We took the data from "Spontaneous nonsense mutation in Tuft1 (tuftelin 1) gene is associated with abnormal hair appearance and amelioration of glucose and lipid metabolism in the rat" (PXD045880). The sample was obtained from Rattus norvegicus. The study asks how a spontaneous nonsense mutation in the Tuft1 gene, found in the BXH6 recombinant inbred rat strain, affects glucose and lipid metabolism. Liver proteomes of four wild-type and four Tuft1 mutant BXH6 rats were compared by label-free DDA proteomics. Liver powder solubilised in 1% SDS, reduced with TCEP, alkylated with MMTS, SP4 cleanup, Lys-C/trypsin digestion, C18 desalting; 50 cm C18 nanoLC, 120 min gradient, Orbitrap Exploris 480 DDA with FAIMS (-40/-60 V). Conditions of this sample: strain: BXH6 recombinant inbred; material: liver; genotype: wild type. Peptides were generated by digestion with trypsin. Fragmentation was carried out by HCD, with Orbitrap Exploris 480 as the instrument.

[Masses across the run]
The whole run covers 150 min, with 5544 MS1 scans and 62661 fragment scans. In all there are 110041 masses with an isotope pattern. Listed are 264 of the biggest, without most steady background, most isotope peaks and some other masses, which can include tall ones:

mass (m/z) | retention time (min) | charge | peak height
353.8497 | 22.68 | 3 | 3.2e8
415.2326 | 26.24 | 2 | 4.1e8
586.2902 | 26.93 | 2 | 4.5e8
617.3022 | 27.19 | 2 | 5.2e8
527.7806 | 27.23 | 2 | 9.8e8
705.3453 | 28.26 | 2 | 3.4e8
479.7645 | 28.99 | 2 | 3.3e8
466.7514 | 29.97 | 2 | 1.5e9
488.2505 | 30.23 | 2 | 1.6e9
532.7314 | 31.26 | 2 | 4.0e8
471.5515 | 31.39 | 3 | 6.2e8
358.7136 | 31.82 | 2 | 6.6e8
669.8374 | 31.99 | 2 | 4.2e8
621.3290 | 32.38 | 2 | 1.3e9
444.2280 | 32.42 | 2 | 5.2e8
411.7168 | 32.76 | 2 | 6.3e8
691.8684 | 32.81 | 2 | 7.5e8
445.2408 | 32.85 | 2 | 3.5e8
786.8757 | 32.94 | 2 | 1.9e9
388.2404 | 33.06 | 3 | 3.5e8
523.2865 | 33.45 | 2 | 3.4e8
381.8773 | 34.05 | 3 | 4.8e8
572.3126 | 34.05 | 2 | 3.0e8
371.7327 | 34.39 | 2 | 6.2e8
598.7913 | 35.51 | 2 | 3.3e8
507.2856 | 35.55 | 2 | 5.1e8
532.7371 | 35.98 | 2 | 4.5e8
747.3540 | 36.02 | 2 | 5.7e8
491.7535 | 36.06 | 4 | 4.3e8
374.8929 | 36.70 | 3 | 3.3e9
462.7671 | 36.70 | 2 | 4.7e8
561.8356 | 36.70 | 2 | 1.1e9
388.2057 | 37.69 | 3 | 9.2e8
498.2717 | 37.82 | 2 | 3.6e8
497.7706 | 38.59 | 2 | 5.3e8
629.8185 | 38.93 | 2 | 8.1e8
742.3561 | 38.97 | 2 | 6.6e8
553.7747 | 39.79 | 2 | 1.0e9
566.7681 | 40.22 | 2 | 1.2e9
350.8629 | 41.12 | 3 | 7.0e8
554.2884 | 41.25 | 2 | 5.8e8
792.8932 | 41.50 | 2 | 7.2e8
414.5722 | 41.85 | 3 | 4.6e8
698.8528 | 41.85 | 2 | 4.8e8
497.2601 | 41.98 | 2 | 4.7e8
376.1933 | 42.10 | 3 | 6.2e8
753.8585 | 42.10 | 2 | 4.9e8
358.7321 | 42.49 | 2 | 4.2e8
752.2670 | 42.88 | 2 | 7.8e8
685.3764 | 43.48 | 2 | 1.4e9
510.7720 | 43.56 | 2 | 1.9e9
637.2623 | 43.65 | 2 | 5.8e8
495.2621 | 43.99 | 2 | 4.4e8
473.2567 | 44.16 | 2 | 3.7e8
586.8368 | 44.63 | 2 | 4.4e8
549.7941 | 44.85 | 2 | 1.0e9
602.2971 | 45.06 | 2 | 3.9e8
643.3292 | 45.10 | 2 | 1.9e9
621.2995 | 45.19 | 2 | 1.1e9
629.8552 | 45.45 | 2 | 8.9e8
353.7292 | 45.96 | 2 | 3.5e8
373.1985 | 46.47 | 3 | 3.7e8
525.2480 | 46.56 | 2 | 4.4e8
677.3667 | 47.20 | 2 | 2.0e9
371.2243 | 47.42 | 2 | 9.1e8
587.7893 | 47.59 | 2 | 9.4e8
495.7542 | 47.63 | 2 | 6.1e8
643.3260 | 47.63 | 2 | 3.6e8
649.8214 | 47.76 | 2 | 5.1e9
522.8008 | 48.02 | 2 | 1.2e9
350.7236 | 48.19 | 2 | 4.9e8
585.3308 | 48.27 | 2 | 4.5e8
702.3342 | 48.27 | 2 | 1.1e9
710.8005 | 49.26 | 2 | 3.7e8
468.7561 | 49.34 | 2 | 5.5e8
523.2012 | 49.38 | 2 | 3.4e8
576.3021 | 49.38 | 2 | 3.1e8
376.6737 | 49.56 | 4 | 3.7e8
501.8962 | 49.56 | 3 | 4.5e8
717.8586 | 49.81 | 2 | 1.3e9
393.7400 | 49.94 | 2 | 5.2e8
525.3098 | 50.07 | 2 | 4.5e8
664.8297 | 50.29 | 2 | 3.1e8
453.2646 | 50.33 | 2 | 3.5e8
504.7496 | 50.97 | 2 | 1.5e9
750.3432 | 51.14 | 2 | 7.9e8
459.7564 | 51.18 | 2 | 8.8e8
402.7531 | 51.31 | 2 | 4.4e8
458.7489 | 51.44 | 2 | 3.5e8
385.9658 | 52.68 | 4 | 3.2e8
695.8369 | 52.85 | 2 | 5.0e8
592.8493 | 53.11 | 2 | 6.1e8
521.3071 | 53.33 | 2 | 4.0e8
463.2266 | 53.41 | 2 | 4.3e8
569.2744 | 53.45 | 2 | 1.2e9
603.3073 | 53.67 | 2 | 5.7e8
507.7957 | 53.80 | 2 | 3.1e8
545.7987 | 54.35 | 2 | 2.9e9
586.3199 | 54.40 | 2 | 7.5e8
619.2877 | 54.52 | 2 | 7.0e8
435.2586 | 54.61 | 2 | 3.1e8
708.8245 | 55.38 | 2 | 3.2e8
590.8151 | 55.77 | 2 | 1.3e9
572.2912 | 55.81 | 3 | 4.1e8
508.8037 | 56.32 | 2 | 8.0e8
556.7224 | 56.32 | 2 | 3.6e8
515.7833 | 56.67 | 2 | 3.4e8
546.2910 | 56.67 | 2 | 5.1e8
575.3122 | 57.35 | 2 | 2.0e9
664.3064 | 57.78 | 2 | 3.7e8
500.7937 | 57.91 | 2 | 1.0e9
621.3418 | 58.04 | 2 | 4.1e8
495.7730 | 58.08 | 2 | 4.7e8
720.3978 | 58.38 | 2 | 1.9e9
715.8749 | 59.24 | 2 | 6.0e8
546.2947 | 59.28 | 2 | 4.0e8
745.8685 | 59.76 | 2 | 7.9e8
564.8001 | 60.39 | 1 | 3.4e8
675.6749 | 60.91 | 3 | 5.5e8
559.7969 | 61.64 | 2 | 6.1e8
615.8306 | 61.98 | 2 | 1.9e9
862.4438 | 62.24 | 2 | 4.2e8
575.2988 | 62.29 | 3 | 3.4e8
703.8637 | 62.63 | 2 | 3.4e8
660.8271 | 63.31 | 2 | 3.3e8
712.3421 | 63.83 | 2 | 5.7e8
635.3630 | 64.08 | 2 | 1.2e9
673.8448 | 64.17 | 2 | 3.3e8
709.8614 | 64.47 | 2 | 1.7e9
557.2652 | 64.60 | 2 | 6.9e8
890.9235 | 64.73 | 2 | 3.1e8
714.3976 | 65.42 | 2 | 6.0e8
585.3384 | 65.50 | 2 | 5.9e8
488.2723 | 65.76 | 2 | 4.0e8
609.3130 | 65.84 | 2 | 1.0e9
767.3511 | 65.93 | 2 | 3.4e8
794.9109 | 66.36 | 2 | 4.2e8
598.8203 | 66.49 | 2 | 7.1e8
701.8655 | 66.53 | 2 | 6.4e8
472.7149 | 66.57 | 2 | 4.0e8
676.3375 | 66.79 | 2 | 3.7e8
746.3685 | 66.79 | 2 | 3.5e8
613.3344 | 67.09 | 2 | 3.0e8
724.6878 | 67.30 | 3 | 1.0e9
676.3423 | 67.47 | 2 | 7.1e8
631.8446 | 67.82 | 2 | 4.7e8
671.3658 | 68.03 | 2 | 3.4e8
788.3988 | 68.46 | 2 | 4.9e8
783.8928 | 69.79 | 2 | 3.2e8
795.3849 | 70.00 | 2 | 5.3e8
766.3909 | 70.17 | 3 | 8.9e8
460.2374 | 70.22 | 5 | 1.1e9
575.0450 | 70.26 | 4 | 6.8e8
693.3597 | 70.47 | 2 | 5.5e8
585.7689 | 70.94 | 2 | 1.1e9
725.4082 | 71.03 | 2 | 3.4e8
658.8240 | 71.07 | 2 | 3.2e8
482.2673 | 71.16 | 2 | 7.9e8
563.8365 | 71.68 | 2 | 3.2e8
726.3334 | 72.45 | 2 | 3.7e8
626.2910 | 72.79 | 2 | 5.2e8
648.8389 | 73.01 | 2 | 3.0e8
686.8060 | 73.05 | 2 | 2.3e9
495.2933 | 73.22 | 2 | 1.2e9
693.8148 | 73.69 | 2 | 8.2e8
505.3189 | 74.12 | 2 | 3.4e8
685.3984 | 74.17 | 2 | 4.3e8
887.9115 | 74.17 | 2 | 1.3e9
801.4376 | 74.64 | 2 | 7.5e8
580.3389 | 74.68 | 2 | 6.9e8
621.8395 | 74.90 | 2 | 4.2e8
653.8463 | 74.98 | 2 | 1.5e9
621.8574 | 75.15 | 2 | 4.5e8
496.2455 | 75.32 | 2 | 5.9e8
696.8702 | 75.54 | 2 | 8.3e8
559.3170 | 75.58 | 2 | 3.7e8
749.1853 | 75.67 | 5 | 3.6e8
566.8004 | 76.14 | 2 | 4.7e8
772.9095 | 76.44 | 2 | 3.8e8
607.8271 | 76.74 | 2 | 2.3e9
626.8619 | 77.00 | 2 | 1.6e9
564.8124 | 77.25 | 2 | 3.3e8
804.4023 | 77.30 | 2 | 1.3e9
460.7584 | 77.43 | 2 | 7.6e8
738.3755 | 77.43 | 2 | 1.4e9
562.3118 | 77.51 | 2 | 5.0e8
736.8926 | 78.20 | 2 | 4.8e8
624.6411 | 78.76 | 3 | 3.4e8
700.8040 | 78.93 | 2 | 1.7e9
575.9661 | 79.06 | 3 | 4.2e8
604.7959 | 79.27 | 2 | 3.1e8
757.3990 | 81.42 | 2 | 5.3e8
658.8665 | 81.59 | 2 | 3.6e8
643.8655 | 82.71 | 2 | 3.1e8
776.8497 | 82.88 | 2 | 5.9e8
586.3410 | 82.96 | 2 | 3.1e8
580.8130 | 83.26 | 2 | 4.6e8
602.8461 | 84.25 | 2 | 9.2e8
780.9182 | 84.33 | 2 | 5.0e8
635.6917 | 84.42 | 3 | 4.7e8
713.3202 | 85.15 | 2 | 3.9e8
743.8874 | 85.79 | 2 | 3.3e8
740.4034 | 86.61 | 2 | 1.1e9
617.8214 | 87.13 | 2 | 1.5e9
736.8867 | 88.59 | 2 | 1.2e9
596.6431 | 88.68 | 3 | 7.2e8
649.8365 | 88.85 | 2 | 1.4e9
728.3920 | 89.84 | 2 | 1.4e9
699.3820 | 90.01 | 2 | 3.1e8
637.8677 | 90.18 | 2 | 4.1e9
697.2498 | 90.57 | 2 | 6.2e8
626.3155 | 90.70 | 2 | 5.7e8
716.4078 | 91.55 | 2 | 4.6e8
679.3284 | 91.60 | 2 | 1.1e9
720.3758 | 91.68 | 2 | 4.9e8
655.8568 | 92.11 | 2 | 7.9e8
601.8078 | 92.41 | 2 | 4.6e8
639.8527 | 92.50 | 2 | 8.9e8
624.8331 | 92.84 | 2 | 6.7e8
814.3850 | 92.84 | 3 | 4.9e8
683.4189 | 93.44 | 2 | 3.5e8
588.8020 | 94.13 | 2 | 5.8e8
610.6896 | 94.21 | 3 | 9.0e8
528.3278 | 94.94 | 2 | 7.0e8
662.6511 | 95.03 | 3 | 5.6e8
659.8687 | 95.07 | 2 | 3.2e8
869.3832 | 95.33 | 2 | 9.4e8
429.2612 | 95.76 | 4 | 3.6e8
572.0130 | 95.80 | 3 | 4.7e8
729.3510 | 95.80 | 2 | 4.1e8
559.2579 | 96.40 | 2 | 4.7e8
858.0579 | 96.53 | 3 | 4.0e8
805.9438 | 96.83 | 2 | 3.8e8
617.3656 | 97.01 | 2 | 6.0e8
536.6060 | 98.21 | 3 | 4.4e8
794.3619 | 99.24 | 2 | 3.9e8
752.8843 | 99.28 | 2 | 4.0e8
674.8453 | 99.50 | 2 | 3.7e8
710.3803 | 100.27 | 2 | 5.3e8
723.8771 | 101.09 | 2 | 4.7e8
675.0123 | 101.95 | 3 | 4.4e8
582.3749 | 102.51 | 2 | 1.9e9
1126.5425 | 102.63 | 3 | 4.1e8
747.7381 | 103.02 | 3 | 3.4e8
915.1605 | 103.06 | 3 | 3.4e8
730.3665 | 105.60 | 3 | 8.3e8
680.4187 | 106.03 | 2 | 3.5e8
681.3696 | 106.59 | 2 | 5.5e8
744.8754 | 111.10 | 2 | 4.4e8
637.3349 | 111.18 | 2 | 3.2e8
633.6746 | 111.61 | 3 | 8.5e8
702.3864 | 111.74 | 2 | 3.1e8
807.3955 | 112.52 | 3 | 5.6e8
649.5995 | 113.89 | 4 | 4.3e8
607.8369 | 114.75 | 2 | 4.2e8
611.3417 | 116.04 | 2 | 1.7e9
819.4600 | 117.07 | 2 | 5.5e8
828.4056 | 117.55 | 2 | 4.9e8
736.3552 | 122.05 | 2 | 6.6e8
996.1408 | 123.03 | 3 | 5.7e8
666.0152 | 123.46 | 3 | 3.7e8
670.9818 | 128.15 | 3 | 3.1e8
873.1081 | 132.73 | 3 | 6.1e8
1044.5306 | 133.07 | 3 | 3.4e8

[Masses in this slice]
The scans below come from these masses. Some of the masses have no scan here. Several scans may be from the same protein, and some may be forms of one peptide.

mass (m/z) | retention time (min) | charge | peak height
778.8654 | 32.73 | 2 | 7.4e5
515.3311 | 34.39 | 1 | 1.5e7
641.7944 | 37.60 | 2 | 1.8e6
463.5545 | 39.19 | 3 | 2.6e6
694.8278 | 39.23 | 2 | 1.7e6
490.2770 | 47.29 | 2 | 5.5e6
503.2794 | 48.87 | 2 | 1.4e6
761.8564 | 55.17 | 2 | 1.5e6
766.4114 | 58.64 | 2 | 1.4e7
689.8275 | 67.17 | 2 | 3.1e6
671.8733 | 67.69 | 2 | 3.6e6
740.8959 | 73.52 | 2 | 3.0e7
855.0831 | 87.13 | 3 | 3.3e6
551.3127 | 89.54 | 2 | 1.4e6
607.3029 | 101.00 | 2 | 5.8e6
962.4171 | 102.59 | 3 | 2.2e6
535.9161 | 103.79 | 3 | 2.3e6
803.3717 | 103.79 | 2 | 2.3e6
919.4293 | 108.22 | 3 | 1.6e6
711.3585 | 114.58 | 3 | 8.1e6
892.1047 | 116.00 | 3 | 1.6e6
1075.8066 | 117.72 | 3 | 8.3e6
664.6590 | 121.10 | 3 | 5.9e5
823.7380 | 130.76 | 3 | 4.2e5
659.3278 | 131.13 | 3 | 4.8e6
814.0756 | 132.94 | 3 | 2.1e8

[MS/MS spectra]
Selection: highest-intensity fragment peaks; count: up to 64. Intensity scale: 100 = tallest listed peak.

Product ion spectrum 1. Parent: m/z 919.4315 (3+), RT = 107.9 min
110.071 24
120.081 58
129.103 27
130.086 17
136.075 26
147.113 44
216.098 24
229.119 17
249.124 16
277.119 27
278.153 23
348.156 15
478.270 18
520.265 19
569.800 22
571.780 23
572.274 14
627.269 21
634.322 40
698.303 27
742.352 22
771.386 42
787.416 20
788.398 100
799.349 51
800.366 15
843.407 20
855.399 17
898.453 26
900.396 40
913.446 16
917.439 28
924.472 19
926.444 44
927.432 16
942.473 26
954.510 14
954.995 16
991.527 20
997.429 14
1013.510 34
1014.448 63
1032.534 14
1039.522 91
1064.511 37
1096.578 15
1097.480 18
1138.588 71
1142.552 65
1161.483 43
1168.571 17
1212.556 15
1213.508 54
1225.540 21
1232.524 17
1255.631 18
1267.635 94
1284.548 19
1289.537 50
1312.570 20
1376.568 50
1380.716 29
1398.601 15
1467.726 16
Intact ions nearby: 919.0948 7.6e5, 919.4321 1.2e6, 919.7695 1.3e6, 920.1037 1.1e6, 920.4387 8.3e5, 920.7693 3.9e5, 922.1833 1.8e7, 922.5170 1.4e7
Interpreted peaks: b12 1267.635, b10 1039.522, b11 1138.588, y9 1014.448, immonium F 120.081, y7 799.349, y13 1376.568, y12 1289.537, y1 147.113, b9 926.444, y10 1161.483, b12++ 634.322, y8 900.396, b13 1380.716, b2 277.119, y1-H2O 129.103, y6 698.303, internal NT 216.098, immonium H 110.071, y2 278.153, b11++ 569.800, y5 627.269, y12-CH4SO 1225.540, y13-CH4SO 1312.570, b10++ 520.265, y4 478.270, y10-CH4SO 1097.480, y11 1232.524, y1-NH3 130.086, b8 855.399, internal VE 229.119, a2 249.124, b3 348.156
Putative peptide: FEALAAHDALVELSGAM(+15.99)NTTAC(+45.99)SLMK
Certainty: 0.99
Close rivals: none

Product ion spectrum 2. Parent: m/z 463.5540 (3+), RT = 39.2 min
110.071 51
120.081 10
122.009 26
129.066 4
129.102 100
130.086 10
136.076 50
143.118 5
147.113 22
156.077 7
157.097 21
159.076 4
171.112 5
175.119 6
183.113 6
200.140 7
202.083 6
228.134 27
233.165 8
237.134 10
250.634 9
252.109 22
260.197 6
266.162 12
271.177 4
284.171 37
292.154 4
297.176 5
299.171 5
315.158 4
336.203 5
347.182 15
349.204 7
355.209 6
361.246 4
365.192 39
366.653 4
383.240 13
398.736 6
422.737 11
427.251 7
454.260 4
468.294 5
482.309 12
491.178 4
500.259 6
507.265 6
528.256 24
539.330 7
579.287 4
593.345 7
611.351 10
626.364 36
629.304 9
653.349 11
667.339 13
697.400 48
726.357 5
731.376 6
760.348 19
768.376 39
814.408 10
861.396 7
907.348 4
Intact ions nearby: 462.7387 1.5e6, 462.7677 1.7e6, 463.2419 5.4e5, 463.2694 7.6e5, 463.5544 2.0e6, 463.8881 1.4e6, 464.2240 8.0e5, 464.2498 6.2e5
Interpreted peaks: y1-H2O 129.102, immonium H 110.071, immonium Y 136.076, b3 365.192, y2 284.171, b4 528.256, b2 252.109, y1 147.113, y6 760.348, b3-H2O 347.182, y3 383.240, y4 482.309, y2-H2O 266.162, y5 611.351, y1-NH3 130.086, b5 629.304, y5-H2O 593.345, y7 861.396, a4 500.259, y5-H2O++ 297.176, internal VVH 336.203, b5++ 315.158, b7 907.348
Putative peptide: HNLYTC(+45.99)EVVHK
Certainty: 0.99
Close rivals: none

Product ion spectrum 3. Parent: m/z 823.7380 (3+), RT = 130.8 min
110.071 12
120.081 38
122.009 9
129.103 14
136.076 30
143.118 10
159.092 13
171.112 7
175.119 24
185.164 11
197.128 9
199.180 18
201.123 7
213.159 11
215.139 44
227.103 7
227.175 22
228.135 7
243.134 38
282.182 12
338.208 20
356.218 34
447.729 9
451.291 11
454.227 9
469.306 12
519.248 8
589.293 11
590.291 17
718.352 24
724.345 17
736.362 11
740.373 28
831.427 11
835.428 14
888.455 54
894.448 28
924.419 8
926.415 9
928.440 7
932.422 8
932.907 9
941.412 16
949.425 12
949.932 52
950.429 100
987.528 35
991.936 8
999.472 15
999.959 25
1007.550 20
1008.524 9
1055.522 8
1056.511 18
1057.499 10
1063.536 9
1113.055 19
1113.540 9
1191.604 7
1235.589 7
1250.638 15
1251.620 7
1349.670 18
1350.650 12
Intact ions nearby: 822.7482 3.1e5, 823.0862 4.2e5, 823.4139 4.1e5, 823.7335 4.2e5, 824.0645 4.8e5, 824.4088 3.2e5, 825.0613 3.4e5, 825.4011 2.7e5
Interpreted peaks: y8 888.455, immonium F 120.081, y9 987.528, y1 175.119, y6 718.352, b2 227.175, a2 199.180, y5 590.291, y7 831.427, y4 519.248, y11 1235.589
Putative peptide: LLGDASVSFTENC(+45.99)VVGIQANTER
Certainty: 0.90
Close rivals: none

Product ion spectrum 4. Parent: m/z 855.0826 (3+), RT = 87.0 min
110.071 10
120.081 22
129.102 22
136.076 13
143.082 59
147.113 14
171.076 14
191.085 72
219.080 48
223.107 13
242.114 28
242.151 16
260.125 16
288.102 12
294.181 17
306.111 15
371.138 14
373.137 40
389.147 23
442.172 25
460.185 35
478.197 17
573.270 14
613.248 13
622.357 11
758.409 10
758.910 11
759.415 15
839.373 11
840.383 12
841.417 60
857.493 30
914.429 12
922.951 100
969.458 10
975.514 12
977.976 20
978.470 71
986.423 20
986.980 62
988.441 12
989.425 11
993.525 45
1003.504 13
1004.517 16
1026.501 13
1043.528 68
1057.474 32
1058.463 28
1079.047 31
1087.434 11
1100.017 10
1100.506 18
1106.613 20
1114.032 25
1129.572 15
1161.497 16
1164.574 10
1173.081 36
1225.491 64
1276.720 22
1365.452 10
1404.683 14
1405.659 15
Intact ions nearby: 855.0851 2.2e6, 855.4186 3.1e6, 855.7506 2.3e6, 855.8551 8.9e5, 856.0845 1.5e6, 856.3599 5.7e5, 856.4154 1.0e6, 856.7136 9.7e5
Interpreted peaks: y16++ 922.951, a2 191.085, y17-NH3++ 978.470, y18++ 1043.528, y17++ 986.980, y15++ 841.417, b2 219.080, y9 993.525, y21++ 1173.081, b5-H2O 460.185, y19++ 1079.047, internal STA-H2O 242.114, b4-H2O 389.147, immonium F 120.081, y12 1276.720, y1-H2O 129.102, y17-H2O++ 977.976, y10 1106.613, y2 294.181, b5 478.197, internal STA 260.125, internal LQ 242.151, y7 759.415, y20++ 1129.572, b3 306.111, y1 147.113, b6-H2O 573.270, immonium Y 136.076, y16-NH3++ 914.429, b3-H2O 288.102, y9-H2O 975.514, y6 622.357, y14-NH3++ isotope 758.910, y21-NH3++ 1164.574, immonium H 110.071, y14-NH3++ 758.409
Putative peptide: SMSTALQYC(+45.99)QQGLIHPHTGAVFK
Certainty: 0.99
Close rivals: none

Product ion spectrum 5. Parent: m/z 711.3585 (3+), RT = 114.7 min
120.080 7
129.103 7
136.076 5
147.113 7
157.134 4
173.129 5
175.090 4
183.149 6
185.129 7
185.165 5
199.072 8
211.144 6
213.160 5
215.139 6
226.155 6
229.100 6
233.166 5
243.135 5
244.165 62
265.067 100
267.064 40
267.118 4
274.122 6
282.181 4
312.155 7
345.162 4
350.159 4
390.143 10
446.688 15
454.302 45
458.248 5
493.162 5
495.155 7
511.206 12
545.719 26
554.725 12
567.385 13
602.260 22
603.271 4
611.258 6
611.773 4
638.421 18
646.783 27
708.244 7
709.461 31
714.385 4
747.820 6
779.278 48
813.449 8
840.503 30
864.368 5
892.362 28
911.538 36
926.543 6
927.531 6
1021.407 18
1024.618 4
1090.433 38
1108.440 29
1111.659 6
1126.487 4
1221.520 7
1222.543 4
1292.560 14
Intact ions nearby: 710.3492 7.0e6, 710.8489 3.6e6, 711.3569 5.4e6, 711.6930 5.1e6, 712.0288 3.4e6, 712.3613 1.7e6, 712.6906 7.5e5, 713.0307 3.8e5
Interpreted peaks: y2 244.165, b7 779.278, y4 454.302, b10-H2O 1090.433, y9 911.538, y7 709.461, y8 840.503, b10 1108.440, b8 892.362, b12++ 646.783, b10-H2O++ 545.719, b11-H2O++ 602.260, b9 1021.407, y6 638.421, b8++ 446.688, b12 1292.560, y5 567.385, b10++ 554.725, b9++ 511.206, b7++ 390.143, y1-H2O 129.103, b11 1221.520, y1 147.113, internal AI 185.129, b6 708.244, y2-H2O 226.155, internal AMA 274.122, internal IP 211.144, b14++ 747.820, b11++ 611.258, internal IE-CO 215.139, internal IP-CO 183.149, y11 1111.659, a8 864.368, internal IE 243.135, internal AI-CO 157.134, y10 1024.618, internal AIP 282.181
Putative peptide: RGTDEC(+45.99)AIESIAMAAIPIPK
Certainty: 0.99
Close rivals: none

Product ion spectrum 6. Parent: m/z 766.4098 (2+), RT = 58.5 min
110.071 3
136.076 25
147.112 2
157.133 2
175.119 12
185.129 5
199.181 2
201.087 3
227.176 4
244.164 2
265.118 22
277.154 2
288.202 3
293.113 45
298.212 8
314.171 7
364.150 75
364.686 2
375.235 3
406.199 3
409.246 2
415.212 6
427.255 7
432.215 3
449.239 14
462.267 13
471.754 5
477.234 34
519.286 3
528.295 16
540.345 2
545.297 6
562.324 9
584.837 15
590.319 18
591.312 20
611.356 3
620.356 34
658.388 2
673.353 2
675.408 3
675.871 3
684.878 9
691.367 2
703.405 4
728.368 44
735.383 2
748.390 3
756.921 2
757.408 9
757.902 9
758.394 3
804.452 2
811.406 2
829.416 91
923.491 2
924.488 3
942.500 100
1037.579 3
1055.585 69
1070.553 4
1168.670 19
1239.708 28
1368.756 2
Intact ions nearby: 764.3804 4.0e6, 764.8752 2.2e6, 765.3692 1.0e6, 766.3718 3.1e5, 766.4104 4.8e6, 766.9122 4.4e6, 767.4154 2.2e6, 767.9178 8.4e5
Interpreted peaks: y8 942.500, y7 829.416, b3 364.150, y9 1055.585, b2 293.113, y6 728.368, y11++ 620.356, b4 477.234, y11 1239.708, immonium Y 136.076, a2 265.118, y5 591.312, y10 1168.670, b5 590.319, y9++ 528.295, y10++ 584.837, a4 449.239, y4 462.267, y1 175.119, y12++ 684.878, a5 562.324, parent-NH3++ 757.902, parent-H2O++ 757.408, internal ALL 298.212, internal EAL 314.171, internal EALL 427.255, y7++ 415.212, y8++ 471.754, internal AL 185.129, internal LL 227.176, b6 703.405, b9 1070.553, y8-H2O 924.488, y3 375.235, internal EA 201.087, y12-H2O++ 675.871, y11-H2O++ 611.356, y9-H2O 1037.579, y9-H2O++ 519.286, a6 675.408, y2 288.202, immonium H 110.071, internal AL-CO 157.133, b7 804.452, y7-H2O 811.406, y6++ 364.686, b8-H2O 923.491, y12 1368.756, internal LL-CO 199.181
Putative peptide: YEALLLTHESSIR
Certainty: 0.99
Close rivals: none

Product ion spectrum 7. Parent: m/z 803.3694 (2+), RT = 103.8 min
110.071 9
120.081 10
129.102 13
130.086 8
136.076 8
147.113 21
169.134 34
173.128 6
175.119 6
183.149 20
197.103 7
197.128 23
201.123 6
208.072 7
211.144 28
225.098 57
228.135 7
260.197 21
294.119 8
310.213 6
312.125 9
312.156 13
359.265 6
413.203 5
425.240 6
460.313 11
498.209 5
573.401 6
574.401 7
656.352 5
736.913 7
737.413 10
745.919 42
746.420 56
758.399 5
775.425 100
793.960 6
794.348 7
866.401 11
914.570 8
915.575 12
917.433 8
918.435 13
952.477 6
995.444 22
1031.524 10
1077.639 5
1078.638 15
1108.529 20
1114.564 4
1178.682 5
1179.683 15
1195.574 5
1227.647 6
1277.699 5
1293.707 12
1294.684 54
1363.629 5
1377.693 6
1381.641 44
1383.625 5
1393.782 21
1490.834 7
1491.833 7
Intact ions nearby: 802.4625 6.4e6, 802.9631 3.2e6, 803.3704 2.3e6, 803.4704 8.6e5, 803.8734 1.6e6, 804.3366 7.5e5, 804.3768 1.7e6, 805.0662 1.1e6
Interpreted peaks: b2 225.098, y11 1381.641, y8 995.444, y9 1108.529, y7 866.401, immonium H 110.071, b3-H2O 294.119, a2 197.103, y1 175.119, y11-H2O 1363.629, b4 498.209
Putative peptide: SHSWLESC(+45.99)IVGWR
Certainty: 0.99
Close rivals: none

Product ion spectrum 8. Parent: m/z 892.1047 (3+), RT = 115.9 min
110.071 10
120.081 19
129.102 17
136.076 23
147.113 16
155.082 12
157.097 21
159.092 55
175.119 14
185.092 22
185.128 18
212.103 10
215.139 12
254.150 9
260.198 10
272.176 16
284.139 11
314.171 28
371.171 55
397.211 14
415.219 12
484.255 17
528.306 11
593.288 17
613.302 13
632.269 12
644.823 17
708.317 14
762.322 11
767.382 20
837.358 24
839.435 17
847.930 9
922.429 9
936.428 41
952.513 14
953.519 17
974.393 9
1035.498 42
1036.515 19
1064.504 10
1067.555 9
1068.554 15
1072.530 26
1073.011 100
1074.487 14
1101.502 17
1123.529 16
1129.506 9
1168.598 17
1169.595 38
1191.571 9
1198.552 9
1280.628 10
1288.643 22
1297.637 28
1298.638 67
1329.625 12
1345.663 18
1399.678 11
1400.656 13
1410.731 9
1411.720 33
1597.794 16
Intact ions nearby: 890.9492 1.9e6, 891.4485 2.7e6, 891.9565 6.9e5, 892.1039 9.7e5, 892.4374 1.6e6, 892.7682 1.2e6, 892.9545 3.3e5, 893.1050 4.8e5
Interpreted peaks: y9 1035.498, y8 936.428, y7 837.358, y12 1288.643, y13 1345.663, y5 593.288, y12++ 644.823, y1 175.119, y6 708.317, b13 1329.625, b7 762.322, internal GPG 212.103, internal PGV 254.150, y11 1191.571, b11 1129.506
Putative peptide: IGQNC(+45.99)SIGPNVSLGPGVVVEDGVC(+45.99)IR
Certainty: 0.90
Close rivals: none

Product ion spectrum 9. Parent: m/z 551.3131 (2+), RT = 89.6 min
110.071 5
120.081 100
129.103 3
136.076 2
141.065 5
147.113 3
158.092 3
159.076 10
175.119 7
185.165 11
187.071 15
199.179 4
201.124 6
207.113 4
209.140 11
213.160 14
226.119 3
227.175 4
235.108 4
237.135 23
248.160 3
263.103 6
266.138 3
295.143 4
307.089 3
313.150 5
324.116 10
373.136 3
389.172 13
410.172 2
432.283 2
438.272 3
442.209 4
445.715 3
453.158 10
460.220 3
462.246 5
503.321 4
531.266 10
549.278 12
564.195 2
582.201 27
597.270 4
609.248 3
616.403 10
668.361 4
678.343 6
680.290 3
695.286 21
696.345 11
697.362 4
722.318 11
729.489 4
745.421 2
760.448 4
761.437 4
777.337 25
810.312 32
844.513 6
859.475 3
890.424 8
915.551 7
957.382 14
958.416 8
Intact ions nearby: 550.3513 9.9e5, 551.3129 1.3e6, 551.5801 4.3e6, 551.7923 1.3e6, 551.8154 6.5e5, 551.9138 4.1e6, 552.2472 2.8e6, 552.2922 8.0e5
Interpreted peaks: b2 187.071, a2 159.076, y6 616.403, y9 915.551, y8 844.513, y5 503.321, y7 729.489, y1 147.113, y1-H2O 129.103, b4 373.136, y2 248.160, y4 432.283
Putative peptide: GEADILAALTK
Certainty: 0.90
Close rivals: none
Further peaks fit a co-eluting peptide: HVPGASFFDIEEC(+45.99)R (3+, m/z 551.58): y1 175.119, b2 237.135, y2 324.116, y3 453.158, b5 462.246, b6 549.278, y4 582.201, y5 695.286, b7 696.345, y6 810.312, y7 957.382

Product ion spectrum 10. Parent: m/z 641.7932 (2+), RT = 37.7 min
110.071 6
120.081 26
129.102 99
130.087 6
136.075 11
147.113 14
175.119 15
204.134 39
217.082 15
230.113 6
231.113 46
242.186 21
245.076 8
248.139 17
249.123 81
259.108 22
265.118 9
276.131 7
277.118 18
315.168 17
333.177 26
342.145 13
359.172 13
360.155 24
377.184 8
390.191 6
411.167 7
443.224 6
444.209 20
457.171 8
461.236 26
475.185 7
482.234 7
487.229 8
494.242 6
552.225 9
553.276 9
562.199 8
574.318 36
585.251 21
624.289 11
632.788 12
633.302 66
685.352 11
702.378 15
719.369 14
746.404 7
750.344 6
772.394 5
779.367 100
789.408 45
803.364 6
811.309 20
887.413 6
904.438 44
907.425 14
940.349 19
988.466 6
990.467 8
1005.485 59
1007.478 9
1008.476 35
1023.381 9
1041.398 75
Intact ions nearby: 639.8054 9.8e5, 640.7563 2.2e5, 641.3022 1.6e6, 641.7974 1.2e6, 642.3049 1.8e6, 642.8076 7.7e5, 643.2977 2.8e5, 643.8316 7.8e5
Interpreted peaks: y9 1041.398, b2 242.186, y10++ 585.251, y7 811.309, y8 940.349, y1 175.119, parent-H2O++ 632.788, y4 552.225, y9-H2O 1023.381
Putative peptide: LKTEGSDLC(+45.99)DR
Certainty: 0.90
Close rivals: none

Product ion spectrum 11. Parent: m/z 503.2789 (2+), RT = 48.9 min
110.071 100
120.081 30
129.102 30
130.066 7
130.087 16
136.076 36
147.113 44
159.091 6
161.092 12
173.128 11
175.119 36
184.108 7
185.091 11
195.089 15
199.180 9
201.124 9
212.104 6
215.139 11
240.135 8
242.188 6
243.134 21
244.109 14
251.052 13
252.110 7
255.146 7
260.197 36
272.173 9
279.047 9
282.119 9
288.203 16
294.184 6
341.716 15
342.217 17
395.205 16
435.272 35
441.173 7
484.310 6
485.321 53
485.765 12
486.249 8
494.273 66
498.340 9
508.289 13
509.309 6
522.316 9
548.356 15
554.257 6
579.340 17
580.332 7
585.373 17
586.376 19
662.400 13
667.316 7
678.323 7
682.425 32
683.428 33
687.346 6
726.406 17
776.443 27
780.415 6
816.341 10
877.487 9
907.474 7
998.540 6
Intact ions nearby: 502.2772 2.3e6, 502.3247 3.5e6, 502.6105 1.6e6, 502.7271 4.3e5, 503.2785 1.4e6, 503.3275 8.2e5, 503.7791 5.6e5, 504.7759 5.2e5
Interpreted peaks: parent-H2O++ 494.273, y1 175.119, y3 435.272, immonium F 120.081, y6 776.443, y2 288.203, y4 548.356, y5 662.400, y7 877.487, b4-NH3 441.173, b5-NH3 554.257, b2-H2O 212.104
Putative peptide: QTNNIFLR
Certainty: 0.99
Close rivals: none

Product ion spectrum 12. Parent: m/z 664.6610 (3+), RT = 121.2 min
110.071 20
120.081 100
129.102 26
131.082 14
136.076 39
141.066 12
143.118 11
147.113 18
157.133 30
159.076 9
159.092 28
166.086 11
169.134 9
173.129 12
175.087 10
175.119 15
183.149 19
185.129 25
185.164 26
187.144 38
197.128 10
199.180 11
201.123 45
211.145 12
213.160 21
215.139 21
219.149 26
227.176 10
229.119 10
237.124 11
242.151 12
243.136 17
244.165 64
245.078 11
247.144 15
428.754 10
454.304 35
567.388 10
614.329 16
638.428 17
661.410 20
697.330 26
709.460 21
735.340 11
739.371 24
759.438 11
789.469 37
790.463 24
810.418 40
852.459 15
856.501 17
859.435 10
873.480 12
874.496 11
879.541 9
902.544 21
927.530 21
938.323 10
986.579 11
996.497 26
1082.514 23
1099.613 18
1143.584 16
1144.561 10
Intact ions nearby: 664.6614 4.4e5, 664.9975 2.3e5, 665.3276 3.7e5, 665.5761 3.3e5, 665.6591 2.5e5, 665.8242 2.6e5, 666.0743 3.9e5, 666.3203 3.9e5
Relative to scan 5, the neutral mass is about 140.09 Da lighter. Recurring here: that scan's y1, y2, y4, y5, y6 and y7.
Interpreted peaks: y2 244.165, y4 454.304, y1-H2O 129.102, y7 709.460, y9 927.530, y1 147.113, y8 856.501, y6 638.428, a2 131.082, b2-H2O 141.066, y5 567.388, y8++ 428.754, b2 159.076
Putative peptide: GTDEC(+45.99)AIESIAM(+15.99)AAIPIPK
Certainty: 0.90
Close rivals: none

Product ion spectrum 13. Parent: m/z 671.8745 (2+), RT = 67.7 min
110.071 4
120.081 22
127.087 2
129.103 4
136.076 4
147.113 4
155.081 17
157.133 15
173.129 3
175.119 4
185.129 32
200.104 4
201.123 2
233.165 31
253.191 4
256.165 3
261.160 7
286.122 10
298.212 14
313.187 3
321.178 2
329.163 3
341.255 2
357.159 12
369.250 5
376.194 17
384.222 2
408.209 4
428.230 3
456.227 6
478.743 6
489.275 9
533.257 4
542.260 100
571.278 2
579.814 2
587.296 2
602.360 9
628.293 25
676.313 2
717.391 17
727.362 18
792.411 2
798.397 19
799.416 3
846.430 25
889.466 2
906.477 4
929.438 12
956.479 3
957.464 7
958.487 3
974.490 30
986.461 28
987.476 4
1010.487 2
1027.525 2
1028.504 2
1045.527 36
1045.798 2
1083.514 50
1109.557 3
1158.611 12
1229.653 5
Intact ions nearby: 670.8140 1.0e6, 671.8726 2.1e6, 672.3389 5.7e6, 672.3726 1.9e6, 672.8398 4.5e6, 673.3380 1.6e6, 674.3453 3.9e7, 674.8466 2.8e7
Interpreted peaks: y9 1045.527, b2 185.129, y8 974.490, y7 846.430, y3 376.194, y6 717.391, a2 157.133, b3 298.212, y10 1158.611, y5 602.360, y4 489.275, y8-NH3 957.464, y8-H2O++ 478.743, y11 1229.653, b4 369.250, y1 175.119, internal LAQ 313.187, y8-H2O 956.479, internal ALA 256.165, internal ALAQ 384.222, y9-NH3 1028.504, a4 341.255, y9-H2O 1027.525, y10++ 579.814
Putative peptide: LALAQEDLISNR
Certainty: 0.99
Close rivals: none
Further peaks fit a co-eluting peptide: FLPGMAVGYSSSK (2+, m/z 672.34): y1 147.113, b2 261.160, y3 321.178, y4 408.209, y6 628.293, y7 727.362, y8 798.397, y9 929.438, y10 986.461, y11 1083.514

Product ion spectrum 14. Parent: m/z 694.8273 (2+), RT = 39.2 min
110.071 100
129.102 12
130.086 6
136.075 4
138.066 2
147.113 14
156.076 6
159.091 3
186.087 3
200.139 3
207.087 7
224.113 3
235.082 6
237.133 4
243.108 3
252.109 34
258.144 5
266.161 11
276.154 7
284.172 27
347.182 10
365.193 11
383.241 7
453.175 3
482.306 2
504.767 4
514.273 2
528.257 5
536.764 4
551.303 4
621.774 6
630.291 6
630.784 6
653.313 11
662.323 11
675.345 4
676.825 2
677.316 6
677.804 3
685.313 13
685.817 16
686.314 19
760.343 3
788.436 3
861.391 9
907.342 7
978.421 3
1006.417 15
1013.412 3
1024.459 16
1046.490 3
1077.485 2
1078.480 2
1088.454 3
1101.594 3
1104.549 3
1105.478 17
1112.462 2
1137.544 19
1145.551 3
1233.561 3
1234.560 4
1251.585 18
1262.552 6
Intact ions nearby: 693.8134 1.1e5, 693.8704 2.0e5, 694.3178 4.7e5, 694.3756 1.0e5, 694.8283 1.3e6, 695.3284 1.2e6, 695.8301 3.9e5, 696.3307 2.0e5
Same neutral mass as scan 2, in a different charge state and at about the same time. The peaks in common include scan 2's b4, b7, y1, y2, y3, y4, y6 and y7.
Interpreted peaks: immonium H 110.071, b2 252.109, y2 284.172, parent-NH3++ 686.314, y9 1137.544, y10 1251.585, b9 1105.478, parent-H2O++ 685.817, y8 1024.459, b8 1006.417, y1 147.113, y1-H2O 129.102, b3 365.193, y2-H2O 266.161, b3-H2O 347.182, y7 861.391, y3 383.241, b7 907.342, y1-NH3 130.086, b2-NH3 235.082, b10++ 621.774, b4 528.257, immonium Y 136.075, internal VH 237.133, y10-NH3 1234.560, y6 760.343, b9-NH3 1088.454, a2 224.113, a8 978.421, y4 482.306, a9 isotope 1078.480, a9 1077.485
Putative peptide: HNLYTC(+45.99)EVVHK
Certainty: 0.99
Close rivals: none

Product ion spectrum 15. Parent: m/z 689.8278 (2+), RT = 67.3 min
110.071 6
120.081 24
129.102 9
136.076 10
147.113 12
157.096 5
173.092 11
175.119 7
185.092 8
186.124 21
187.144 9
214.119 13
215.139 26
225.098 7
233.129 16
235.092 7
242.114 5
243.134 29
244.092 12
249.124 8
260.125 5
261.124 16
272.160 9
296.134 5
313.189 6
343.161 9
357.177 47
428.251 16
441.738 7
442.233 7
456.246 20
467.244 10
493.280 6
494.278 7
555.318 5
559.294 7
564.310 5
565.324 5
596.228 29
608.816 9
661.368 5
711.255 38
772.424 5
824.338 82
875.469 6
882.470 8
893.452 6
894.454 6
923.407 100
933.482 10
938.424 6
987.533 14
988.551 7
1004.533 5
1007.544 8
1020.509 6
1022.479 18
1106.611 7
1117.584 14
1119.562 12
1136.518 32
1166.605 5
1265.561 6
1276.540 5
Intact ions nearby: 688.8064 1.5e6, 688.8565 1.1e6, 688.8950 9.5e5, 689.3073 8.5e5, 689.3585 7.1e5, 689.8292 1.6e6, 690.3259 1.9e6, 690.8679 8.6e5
Interpreted peaks: y8 923.407, y7 824.338, b3 357.177, y6 711.255, y10 1136.518, y5 596.228, b2 243.134, a2 215.139, internal NV-CO 186.124, b4 456.246, y9 1022.479, a4 428.251, internal NV 214.119, internal EN 244.092, internal ENV 343.161, internal ENVV 442.233, y1 175.119, internal NVV 313.189, y11 1265.561, b5 555.318
Putative peptide: IENVVLDANC(+45.99)SR
Certainty: 0.99
Close rivals: none

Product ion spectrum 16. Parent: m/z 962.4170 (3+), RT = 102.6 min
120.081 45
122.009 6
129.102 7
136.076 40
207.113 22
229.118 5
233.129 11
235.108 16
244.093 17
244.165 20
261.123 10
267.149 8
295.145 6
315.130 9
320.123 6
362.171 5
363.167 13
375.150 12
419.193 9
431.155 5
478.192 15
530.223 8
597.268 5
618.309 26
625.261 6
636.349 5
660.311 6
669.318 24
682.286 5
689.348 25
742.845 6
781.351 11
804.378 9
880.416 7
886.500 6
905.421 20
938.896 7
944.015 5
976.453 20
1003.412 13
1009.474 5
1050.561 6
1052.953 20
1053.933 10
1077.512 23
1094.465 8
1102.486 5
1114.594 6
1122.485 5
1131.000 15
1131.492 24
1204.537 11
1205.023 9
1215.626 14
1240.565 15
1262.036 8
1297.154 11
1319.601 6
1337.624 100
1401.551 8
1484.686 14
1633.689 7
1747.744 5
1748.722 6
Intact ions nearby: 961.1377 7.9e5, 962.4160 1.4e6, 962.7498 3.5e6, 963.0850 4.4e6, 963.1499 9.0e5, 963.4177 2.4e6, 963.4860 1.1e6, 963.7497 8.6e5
Interpreted peaks: y12 1337.624, immonium F 120.081, immonium Y 136.076, y5 618.309, y6 689.348, y12++ 669.318, y20++ isotope 1131.492, y10 1077.512, a2 207.113, y8 905.421, y9 976.453, y18++ 1052.953, y2 244.165, internal QD 244.093, b2 235.108, y20++ 1131.000, b4 478.192, y11 1240.565, y13 1484.686, b3 363.167, y17++ 1003.412, internal PC(+45.99)K 375.150, b7 781.351, y21++ 1204.537, internal PY-CO 233.129, internal PY 261.123, y7 804.378, internal AQD 315.130, internal DFGV 419.193, b12 1401.551, y22++ 1262.036, b8 880.416, y1-H2O 129.102, y16++ 938.896, y14 1633.689, y13++ 742.845, y12-H2O 1319.601, b5 625.261, internal DFG 320.123, y12-H2O++ 660.311, a5 597.268, y15 1747.744, internal VE 229.118, y20-NH3++ 1122.485, internal PYT 362.171, b9 1009.474, b6 682.286, y19++ 1102.486
Putative peptide: YAQDFGVVEENC(+45.99)FPYTATDAPC(+45.99)KPK
Certainty: 0.99
Close rivals: none

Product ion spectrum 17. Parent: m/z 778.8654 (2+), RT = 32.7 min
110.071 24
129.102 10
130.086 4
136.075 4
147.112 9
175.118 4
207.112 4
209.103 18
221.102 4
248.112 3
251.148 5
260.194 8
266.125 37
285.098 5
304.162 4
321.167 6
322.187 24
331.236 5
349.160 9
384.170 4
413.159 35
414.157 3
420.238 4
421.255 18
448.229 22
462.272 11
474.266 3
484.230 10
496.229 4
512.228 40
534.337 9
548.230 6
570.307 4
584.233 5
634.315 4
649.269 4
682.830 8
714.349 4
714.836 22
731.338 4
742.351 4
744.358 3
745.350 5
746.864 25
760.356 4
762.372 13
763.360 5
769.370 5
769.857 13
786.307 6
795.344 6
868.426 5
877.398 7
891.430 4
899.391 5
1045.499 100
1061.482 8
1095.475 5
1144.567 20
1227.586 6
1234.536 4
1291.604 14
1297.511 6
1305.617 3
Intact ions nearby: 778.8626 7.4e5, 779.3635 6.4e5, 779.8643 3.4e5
Interpreted peaks: y10 1045.499, b5 512.228, b3 266.125, b4 413.159, parent-CH4SO++ 746.864, immonium H 110.071, y13++ 714.836, b5-CH4SO 448.229, y11 1144.567, y12 1291.604, y7 762.372, parent-H2O++ 769.857, y4 462.272, a5 484.230, y1-H2O 129.102, b4-CH4SO 349.160, y1 147.112, y13-CH4SO++ 682.830, y2 260.194, y8 877.398, b13 1297.511, b8 795.344, b11++ 548.230, internal HM(+15.99) 285.098, y7-NH3 745.350, internal PADQGD 584.233, y3 331.236, y6 634.315, y1-NH3 130.086, b13++ 649.269, internal HM(+15.99)V 384.170, y7-H2O 744.358, b3-H2O 248.112
Putative peptide: AGHM(+15.99)VPADQGDMALK
Certainty: 0.99
Close rivals: none

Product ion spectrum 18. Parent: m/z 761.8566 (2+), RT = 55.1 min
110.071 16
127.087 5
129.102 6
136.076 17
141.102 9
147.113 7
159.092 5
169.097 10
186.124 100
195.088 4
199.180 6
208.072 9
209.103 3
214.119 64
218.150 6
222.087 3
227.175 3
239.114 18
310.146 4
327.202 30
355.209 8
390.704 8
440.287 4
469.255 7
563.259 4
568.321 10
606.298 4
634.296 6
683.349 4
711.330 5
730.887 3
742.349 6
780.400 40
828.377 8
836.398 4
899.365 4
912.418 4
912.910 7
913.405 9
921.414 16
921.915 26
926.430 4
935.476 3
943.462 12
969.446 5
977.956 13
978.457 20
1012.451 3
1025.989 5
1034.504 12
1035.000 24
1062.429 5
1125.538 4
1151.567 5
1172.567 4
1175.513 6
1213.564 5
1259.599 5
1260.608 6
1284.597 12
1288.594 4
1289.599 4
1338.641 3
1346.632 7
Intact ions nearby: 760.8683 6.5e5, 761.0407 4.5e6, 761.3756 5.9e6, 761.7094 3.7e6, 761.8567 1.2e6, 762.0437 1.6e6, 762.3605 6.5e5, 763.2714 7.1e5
Interpreted peaks: b2 239.114, immonium Y 136.076, immonium H 110.071, y11 1284.597, y1 147.113, y11-NH3++ 634.296, y2 218.150, y1-H2O 129.102, y10 1213.564, y12++ 711.330, b3 310.146, y7 836.398, y8 935.476
Putative peptide: THADYVLEMNMAK
Certainty: 0.99
Close rivals: none

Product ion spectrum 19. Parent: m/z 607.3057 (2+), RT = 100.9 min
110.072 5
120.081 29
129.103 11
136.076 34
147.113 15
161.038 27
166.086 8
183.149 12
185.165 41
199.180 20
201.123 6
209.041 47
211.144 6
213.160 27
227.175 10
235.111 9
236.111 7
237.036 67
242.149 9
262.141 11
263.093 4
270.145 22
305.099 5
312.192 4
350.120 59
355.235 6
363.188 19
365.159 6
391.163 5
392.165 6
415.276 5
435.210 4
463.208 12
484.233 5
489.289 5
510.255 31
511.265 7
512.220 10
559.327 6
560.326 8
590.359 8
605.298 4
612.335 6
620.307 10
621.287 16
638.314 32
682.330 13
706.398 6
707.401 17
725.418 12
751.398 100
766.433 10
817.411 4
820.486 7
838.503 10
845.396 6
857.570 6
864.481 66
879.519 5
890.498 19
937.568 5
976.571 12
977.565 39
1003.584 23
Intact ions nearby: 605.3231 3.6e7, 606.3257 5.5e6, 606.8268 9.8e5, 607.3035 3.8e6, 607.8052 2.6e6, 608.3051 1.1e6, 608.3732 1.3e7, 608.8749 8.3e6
Interpreted peaks: y6 751.398, b2 237.036, y7 864.481, b3 350.120, a2 209.041, y8 977.565, y5 638.314, y4 510.255, immonium F 120.081, internal LL-CO 199.180, y3 363.188, y5-NH3 621.287, y1 147.113, b4 463.208, y1-H2O 129.103, y2 262.141, y5-H2O 620.307, internal LL 227.175, internal LQ 242.149, internal LLQ 355.235, y8++ 489.289, a4 435.210
Putative peptide: SC(+45.99)LLLQFTDK
Certainty: 0.99
Close rivals: none

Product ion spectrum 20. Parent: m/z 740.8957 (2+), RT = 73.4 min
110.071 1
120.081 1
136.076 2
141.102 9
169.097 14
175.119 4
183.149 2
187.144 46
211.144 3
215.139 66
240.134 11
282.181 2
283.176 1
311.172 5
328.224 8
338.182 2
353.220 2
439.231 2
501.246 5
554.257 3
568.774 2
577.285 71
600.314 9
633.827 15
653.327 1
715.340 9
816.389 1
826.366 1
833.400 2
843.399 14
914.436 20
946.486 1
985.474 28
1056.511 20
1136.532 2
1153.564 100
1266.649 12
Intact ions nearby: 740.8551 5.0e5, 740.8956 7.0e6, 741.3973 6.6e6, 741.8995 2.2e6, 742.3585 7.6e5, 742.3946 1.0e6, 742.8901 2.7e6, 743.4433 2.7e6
Interpreted peaks: y10 1153.564, y10++ 577.285, b2 215.139, a2 187.144, y8 985.474, y9 1056.511, y7 914.436, y11++ 633.827, internal PA 169.097, y6 843.399, y11 1266.649, internal PAA 240.134, internal PA-CO 141.102, y5 715.340, y4 600.314, b3 328.224, internal PAAA 311.172, y3 501.246, y1 175.119, internal LP 211.144, internal PAAAQD 554.257, internal LP-CO 183.149, y2 338.182, internal LPA 282.181, y10-NH3++ 568.774, y10-NH3 1136.532, internal PAAAQ 439.231, internal LPAA 353.220, immonium Y 136.076, y6-NH3 826.366
Putative peptide: TILPAAAQDVYYR
Certainty: 0.99
Close rivals: none

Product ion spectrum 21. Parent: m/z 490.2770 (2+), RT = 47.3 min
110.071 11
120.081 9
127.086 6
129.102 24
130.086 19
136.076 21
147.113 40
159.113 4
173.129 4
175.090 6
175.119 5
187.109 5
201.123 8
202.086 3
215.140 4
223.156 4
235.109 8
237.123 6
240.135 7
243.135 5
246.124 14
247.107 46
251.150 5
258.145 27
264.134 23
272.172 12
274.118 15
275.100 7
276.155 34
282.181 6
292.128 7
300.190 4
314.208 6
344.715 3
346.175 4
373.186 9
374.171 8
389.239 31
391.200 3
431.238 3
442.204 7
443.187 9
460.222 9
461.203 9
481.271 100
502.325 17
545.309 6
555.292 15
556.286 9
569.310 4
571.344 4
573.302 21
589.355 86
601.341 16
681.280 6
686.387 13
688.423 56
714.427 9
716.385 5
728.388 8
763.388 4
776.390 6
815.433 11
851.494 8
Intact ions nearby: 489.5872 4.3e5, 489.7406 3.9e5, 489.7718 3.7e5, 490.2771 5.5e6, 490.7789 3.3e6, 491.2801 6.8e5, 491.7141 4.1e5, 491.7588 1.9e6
Interpreted peaks: parent-H2O++ 481.271, y5 589.355, y6 688.423, y1 147.113, y2 276.155, y3 389.239, y2-H2O 258.145, y1-H2O 129.102, a2 264.134, b5-H2O 573.302, immonium Y 136.076, y1-NH3 130.086, y4 502.325, b2-H2O 274.118, b6-H2O 686.387, b7-H2O 815.433, b4-H2O 460.222, b3-H2O 373.186, b4-NH3 461.203, internal SI 201.123, y7 851.494, b3-NH3 374.171, b2-NH3 275.100, b2 292.128, internal SII 314.208, internal VSI-H2O 282.181, internal IE 243.135, internal VS 187.109, y5-H2O 571.344, internal SI-CO 173.129, internal IE-CO 215.140, internal VSI 300.190, internal VS-CO 159.113, b3 391.200, y6++ 344.715
Putative peptide: QYVSIIEK
Certainty: 0.99
Close rivals: none

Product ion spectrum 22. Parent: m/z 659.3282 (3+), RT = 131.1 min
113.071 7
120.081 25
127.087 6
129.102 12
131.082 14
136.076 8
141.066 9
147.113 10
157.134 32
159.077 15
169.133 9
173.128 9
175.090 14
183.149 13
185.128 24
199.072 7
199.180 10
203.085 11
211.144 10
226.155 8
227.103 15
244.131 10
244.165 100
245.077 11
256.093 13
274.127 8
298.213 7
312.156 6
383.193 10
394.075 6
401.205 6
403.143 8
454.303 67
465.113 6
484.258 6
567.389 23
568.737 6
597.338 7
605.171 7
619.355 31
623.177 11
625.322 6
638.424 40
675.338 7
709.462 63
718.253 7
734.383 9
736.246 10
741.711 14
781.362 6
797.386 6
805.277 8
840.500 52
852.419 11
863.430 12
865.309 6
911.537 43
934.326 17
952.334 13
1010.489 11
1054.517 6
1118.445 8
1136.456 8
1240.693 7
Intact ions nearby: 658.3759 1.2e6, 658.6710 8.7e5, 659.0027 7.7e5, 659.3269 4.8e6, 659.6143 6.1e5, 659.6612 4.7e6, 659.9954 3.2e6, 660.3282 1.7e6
Relative to scan 12, this peptide measures about 16.00 Da lighter. Shared peaks include scan 12's b2, y1, y2, y4, y5, y6 and y7. Shifted by that mass: that scan's y8 to 840.500, y9 to 911.537.
Interpreted peaks: y2 244.165, y4 454.303, y7 709.462, y8 840.500, y9 911.537, y6 638.424, internal AI-CO 157.134, internal AI 185.128, y5 567.389, b9-H2O 934.326, b2 159.077, a2 131.082, internal AM-CO 175.090, b9 952.334, internal IP-CO 183.149, b3-H2O 256.093, y1-H2O 129.102, internal AM 203.085, b6 623.177, internal DE 245.077, internal IP 211.144, y1 147.113, b2-H2O 141.066, y2-H2O 226.155, b4 403.143, b11-H2O 1118.445, b11 1136.456, b7-H2O 718.253, b6-H2O 605.171, y12 1240.693, internal DEC(+45.99) 394.075, internal DEC(+45.99)A 465.113, internal AIES 401.205, b8 865.309
Putative peptide: GTDEC(+45.99)AIESIAMAAIPIPK
Certainty: 0.99
Close rivals: none

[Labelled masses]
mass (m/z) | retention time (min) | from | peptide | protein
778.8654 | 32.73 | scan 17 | AGHM(+15.99)VPADQGDMALK | Scpep1
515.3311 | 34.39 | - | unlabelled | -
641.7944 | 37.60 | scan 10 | LKTEGSDLC(+45.99)DR | Rpn1
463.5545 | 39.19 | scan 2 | HNLYTC(+45.99)EVVHK | Ig kappa chain C region, B allele (P01835)
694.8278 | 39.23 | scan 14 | HNLYTC(+45.99)EVVHK | Ig kappa chain C region, B allele (P01835)
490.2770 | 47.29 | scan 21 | QYVSIIEK | Cyp51a1
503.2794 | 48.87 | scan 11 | QTNNIFLR | Ppp2r5a
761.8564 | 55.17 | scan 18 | THADYVLEMNMAK | Thop1
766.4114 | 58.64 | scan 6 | YEALLLTHESSIR | Fgg
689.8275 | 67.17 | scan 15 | IENVVLDANC(+45.99)SR | Paip1
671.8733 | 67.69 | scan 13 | LALAQEDLISNR | Eea1
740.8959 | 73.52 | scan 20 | TILPAAAQDVYYR | Rpn1
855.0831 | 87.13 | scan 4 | SMSTALQYC(+45.99)QQGLIHPHTGAVFK | Quinone oxidoreductase-like protein 2 (B0BNC9)
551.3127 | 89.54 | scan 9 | GEADILAALTK | Trim26
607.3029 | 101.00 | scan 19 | SC(+45.99)LLLQFTDK | Rab2a
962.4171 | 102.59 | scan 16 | YAQDFGVVEENC(+45.99)FPYTATDAPC(+45.99)KPK | Ctsc
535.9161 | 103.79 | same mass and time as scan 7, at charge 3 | SHSWLESC(+45.99)IVGWR | Gmppb
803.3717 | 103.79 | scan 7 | SHSWLESC(+45.99)IVGWR | Gmppb
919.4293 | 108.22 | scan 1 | FEALAAHDALVELSGAM(+15.99)NTTAC(+45.99)SLMK | Fh
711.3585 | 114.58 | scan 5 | RGTDEC(+45.99)AIESIAMAAIPIPK | Ctsc
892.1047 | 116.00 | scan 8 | IGQNC(+45.99)SIGPNVSLGPGVVVEDGVC(+45.99)IR | Gmppb
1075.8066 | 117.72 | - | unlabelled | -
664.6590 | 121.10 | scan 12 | GTDEC(+45.99)AIESIAM(+15.99)AAIPIPK | Ctsc
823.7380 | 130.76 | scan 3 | LLGDASVSFTENC(+45.99)VVGIQANTER | Fh
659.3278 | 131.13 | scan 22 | GTDEC(+45.99)AIESIAMAAIPIPK | Ctsc
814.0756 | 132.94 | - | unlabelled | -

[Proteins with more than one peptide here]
- Scans 1 and 3: 2 peptides of Fumarate hydratase, mitochondrial (Fh, P14408). These scans cover residues 309-334 and 419-441 of its 507 residues.
- Scans 5, 12, 16 and 22: 3 peptides of Dipeptidyl peptidase 1 (Ctsc, P80067). These scans cover residues 309-333 and 442-461 of its 462 residues.
- Scans 7 and 8: 2 peptides of Mannose-1-phosphate guanylyltransferase catalytic subunit beta (Gmppb, A6I329). These scans cover residues 262-287 and 299-311 of its 360 residues.
- Scans 10 and 20: 2 peptides of Dolichyl-diphosphooligosaccharide--protein glycosyltransferase subunit 1 (Rpn1, P07153). These scans cover residues 280-292 and 535-545 of its 605 residues.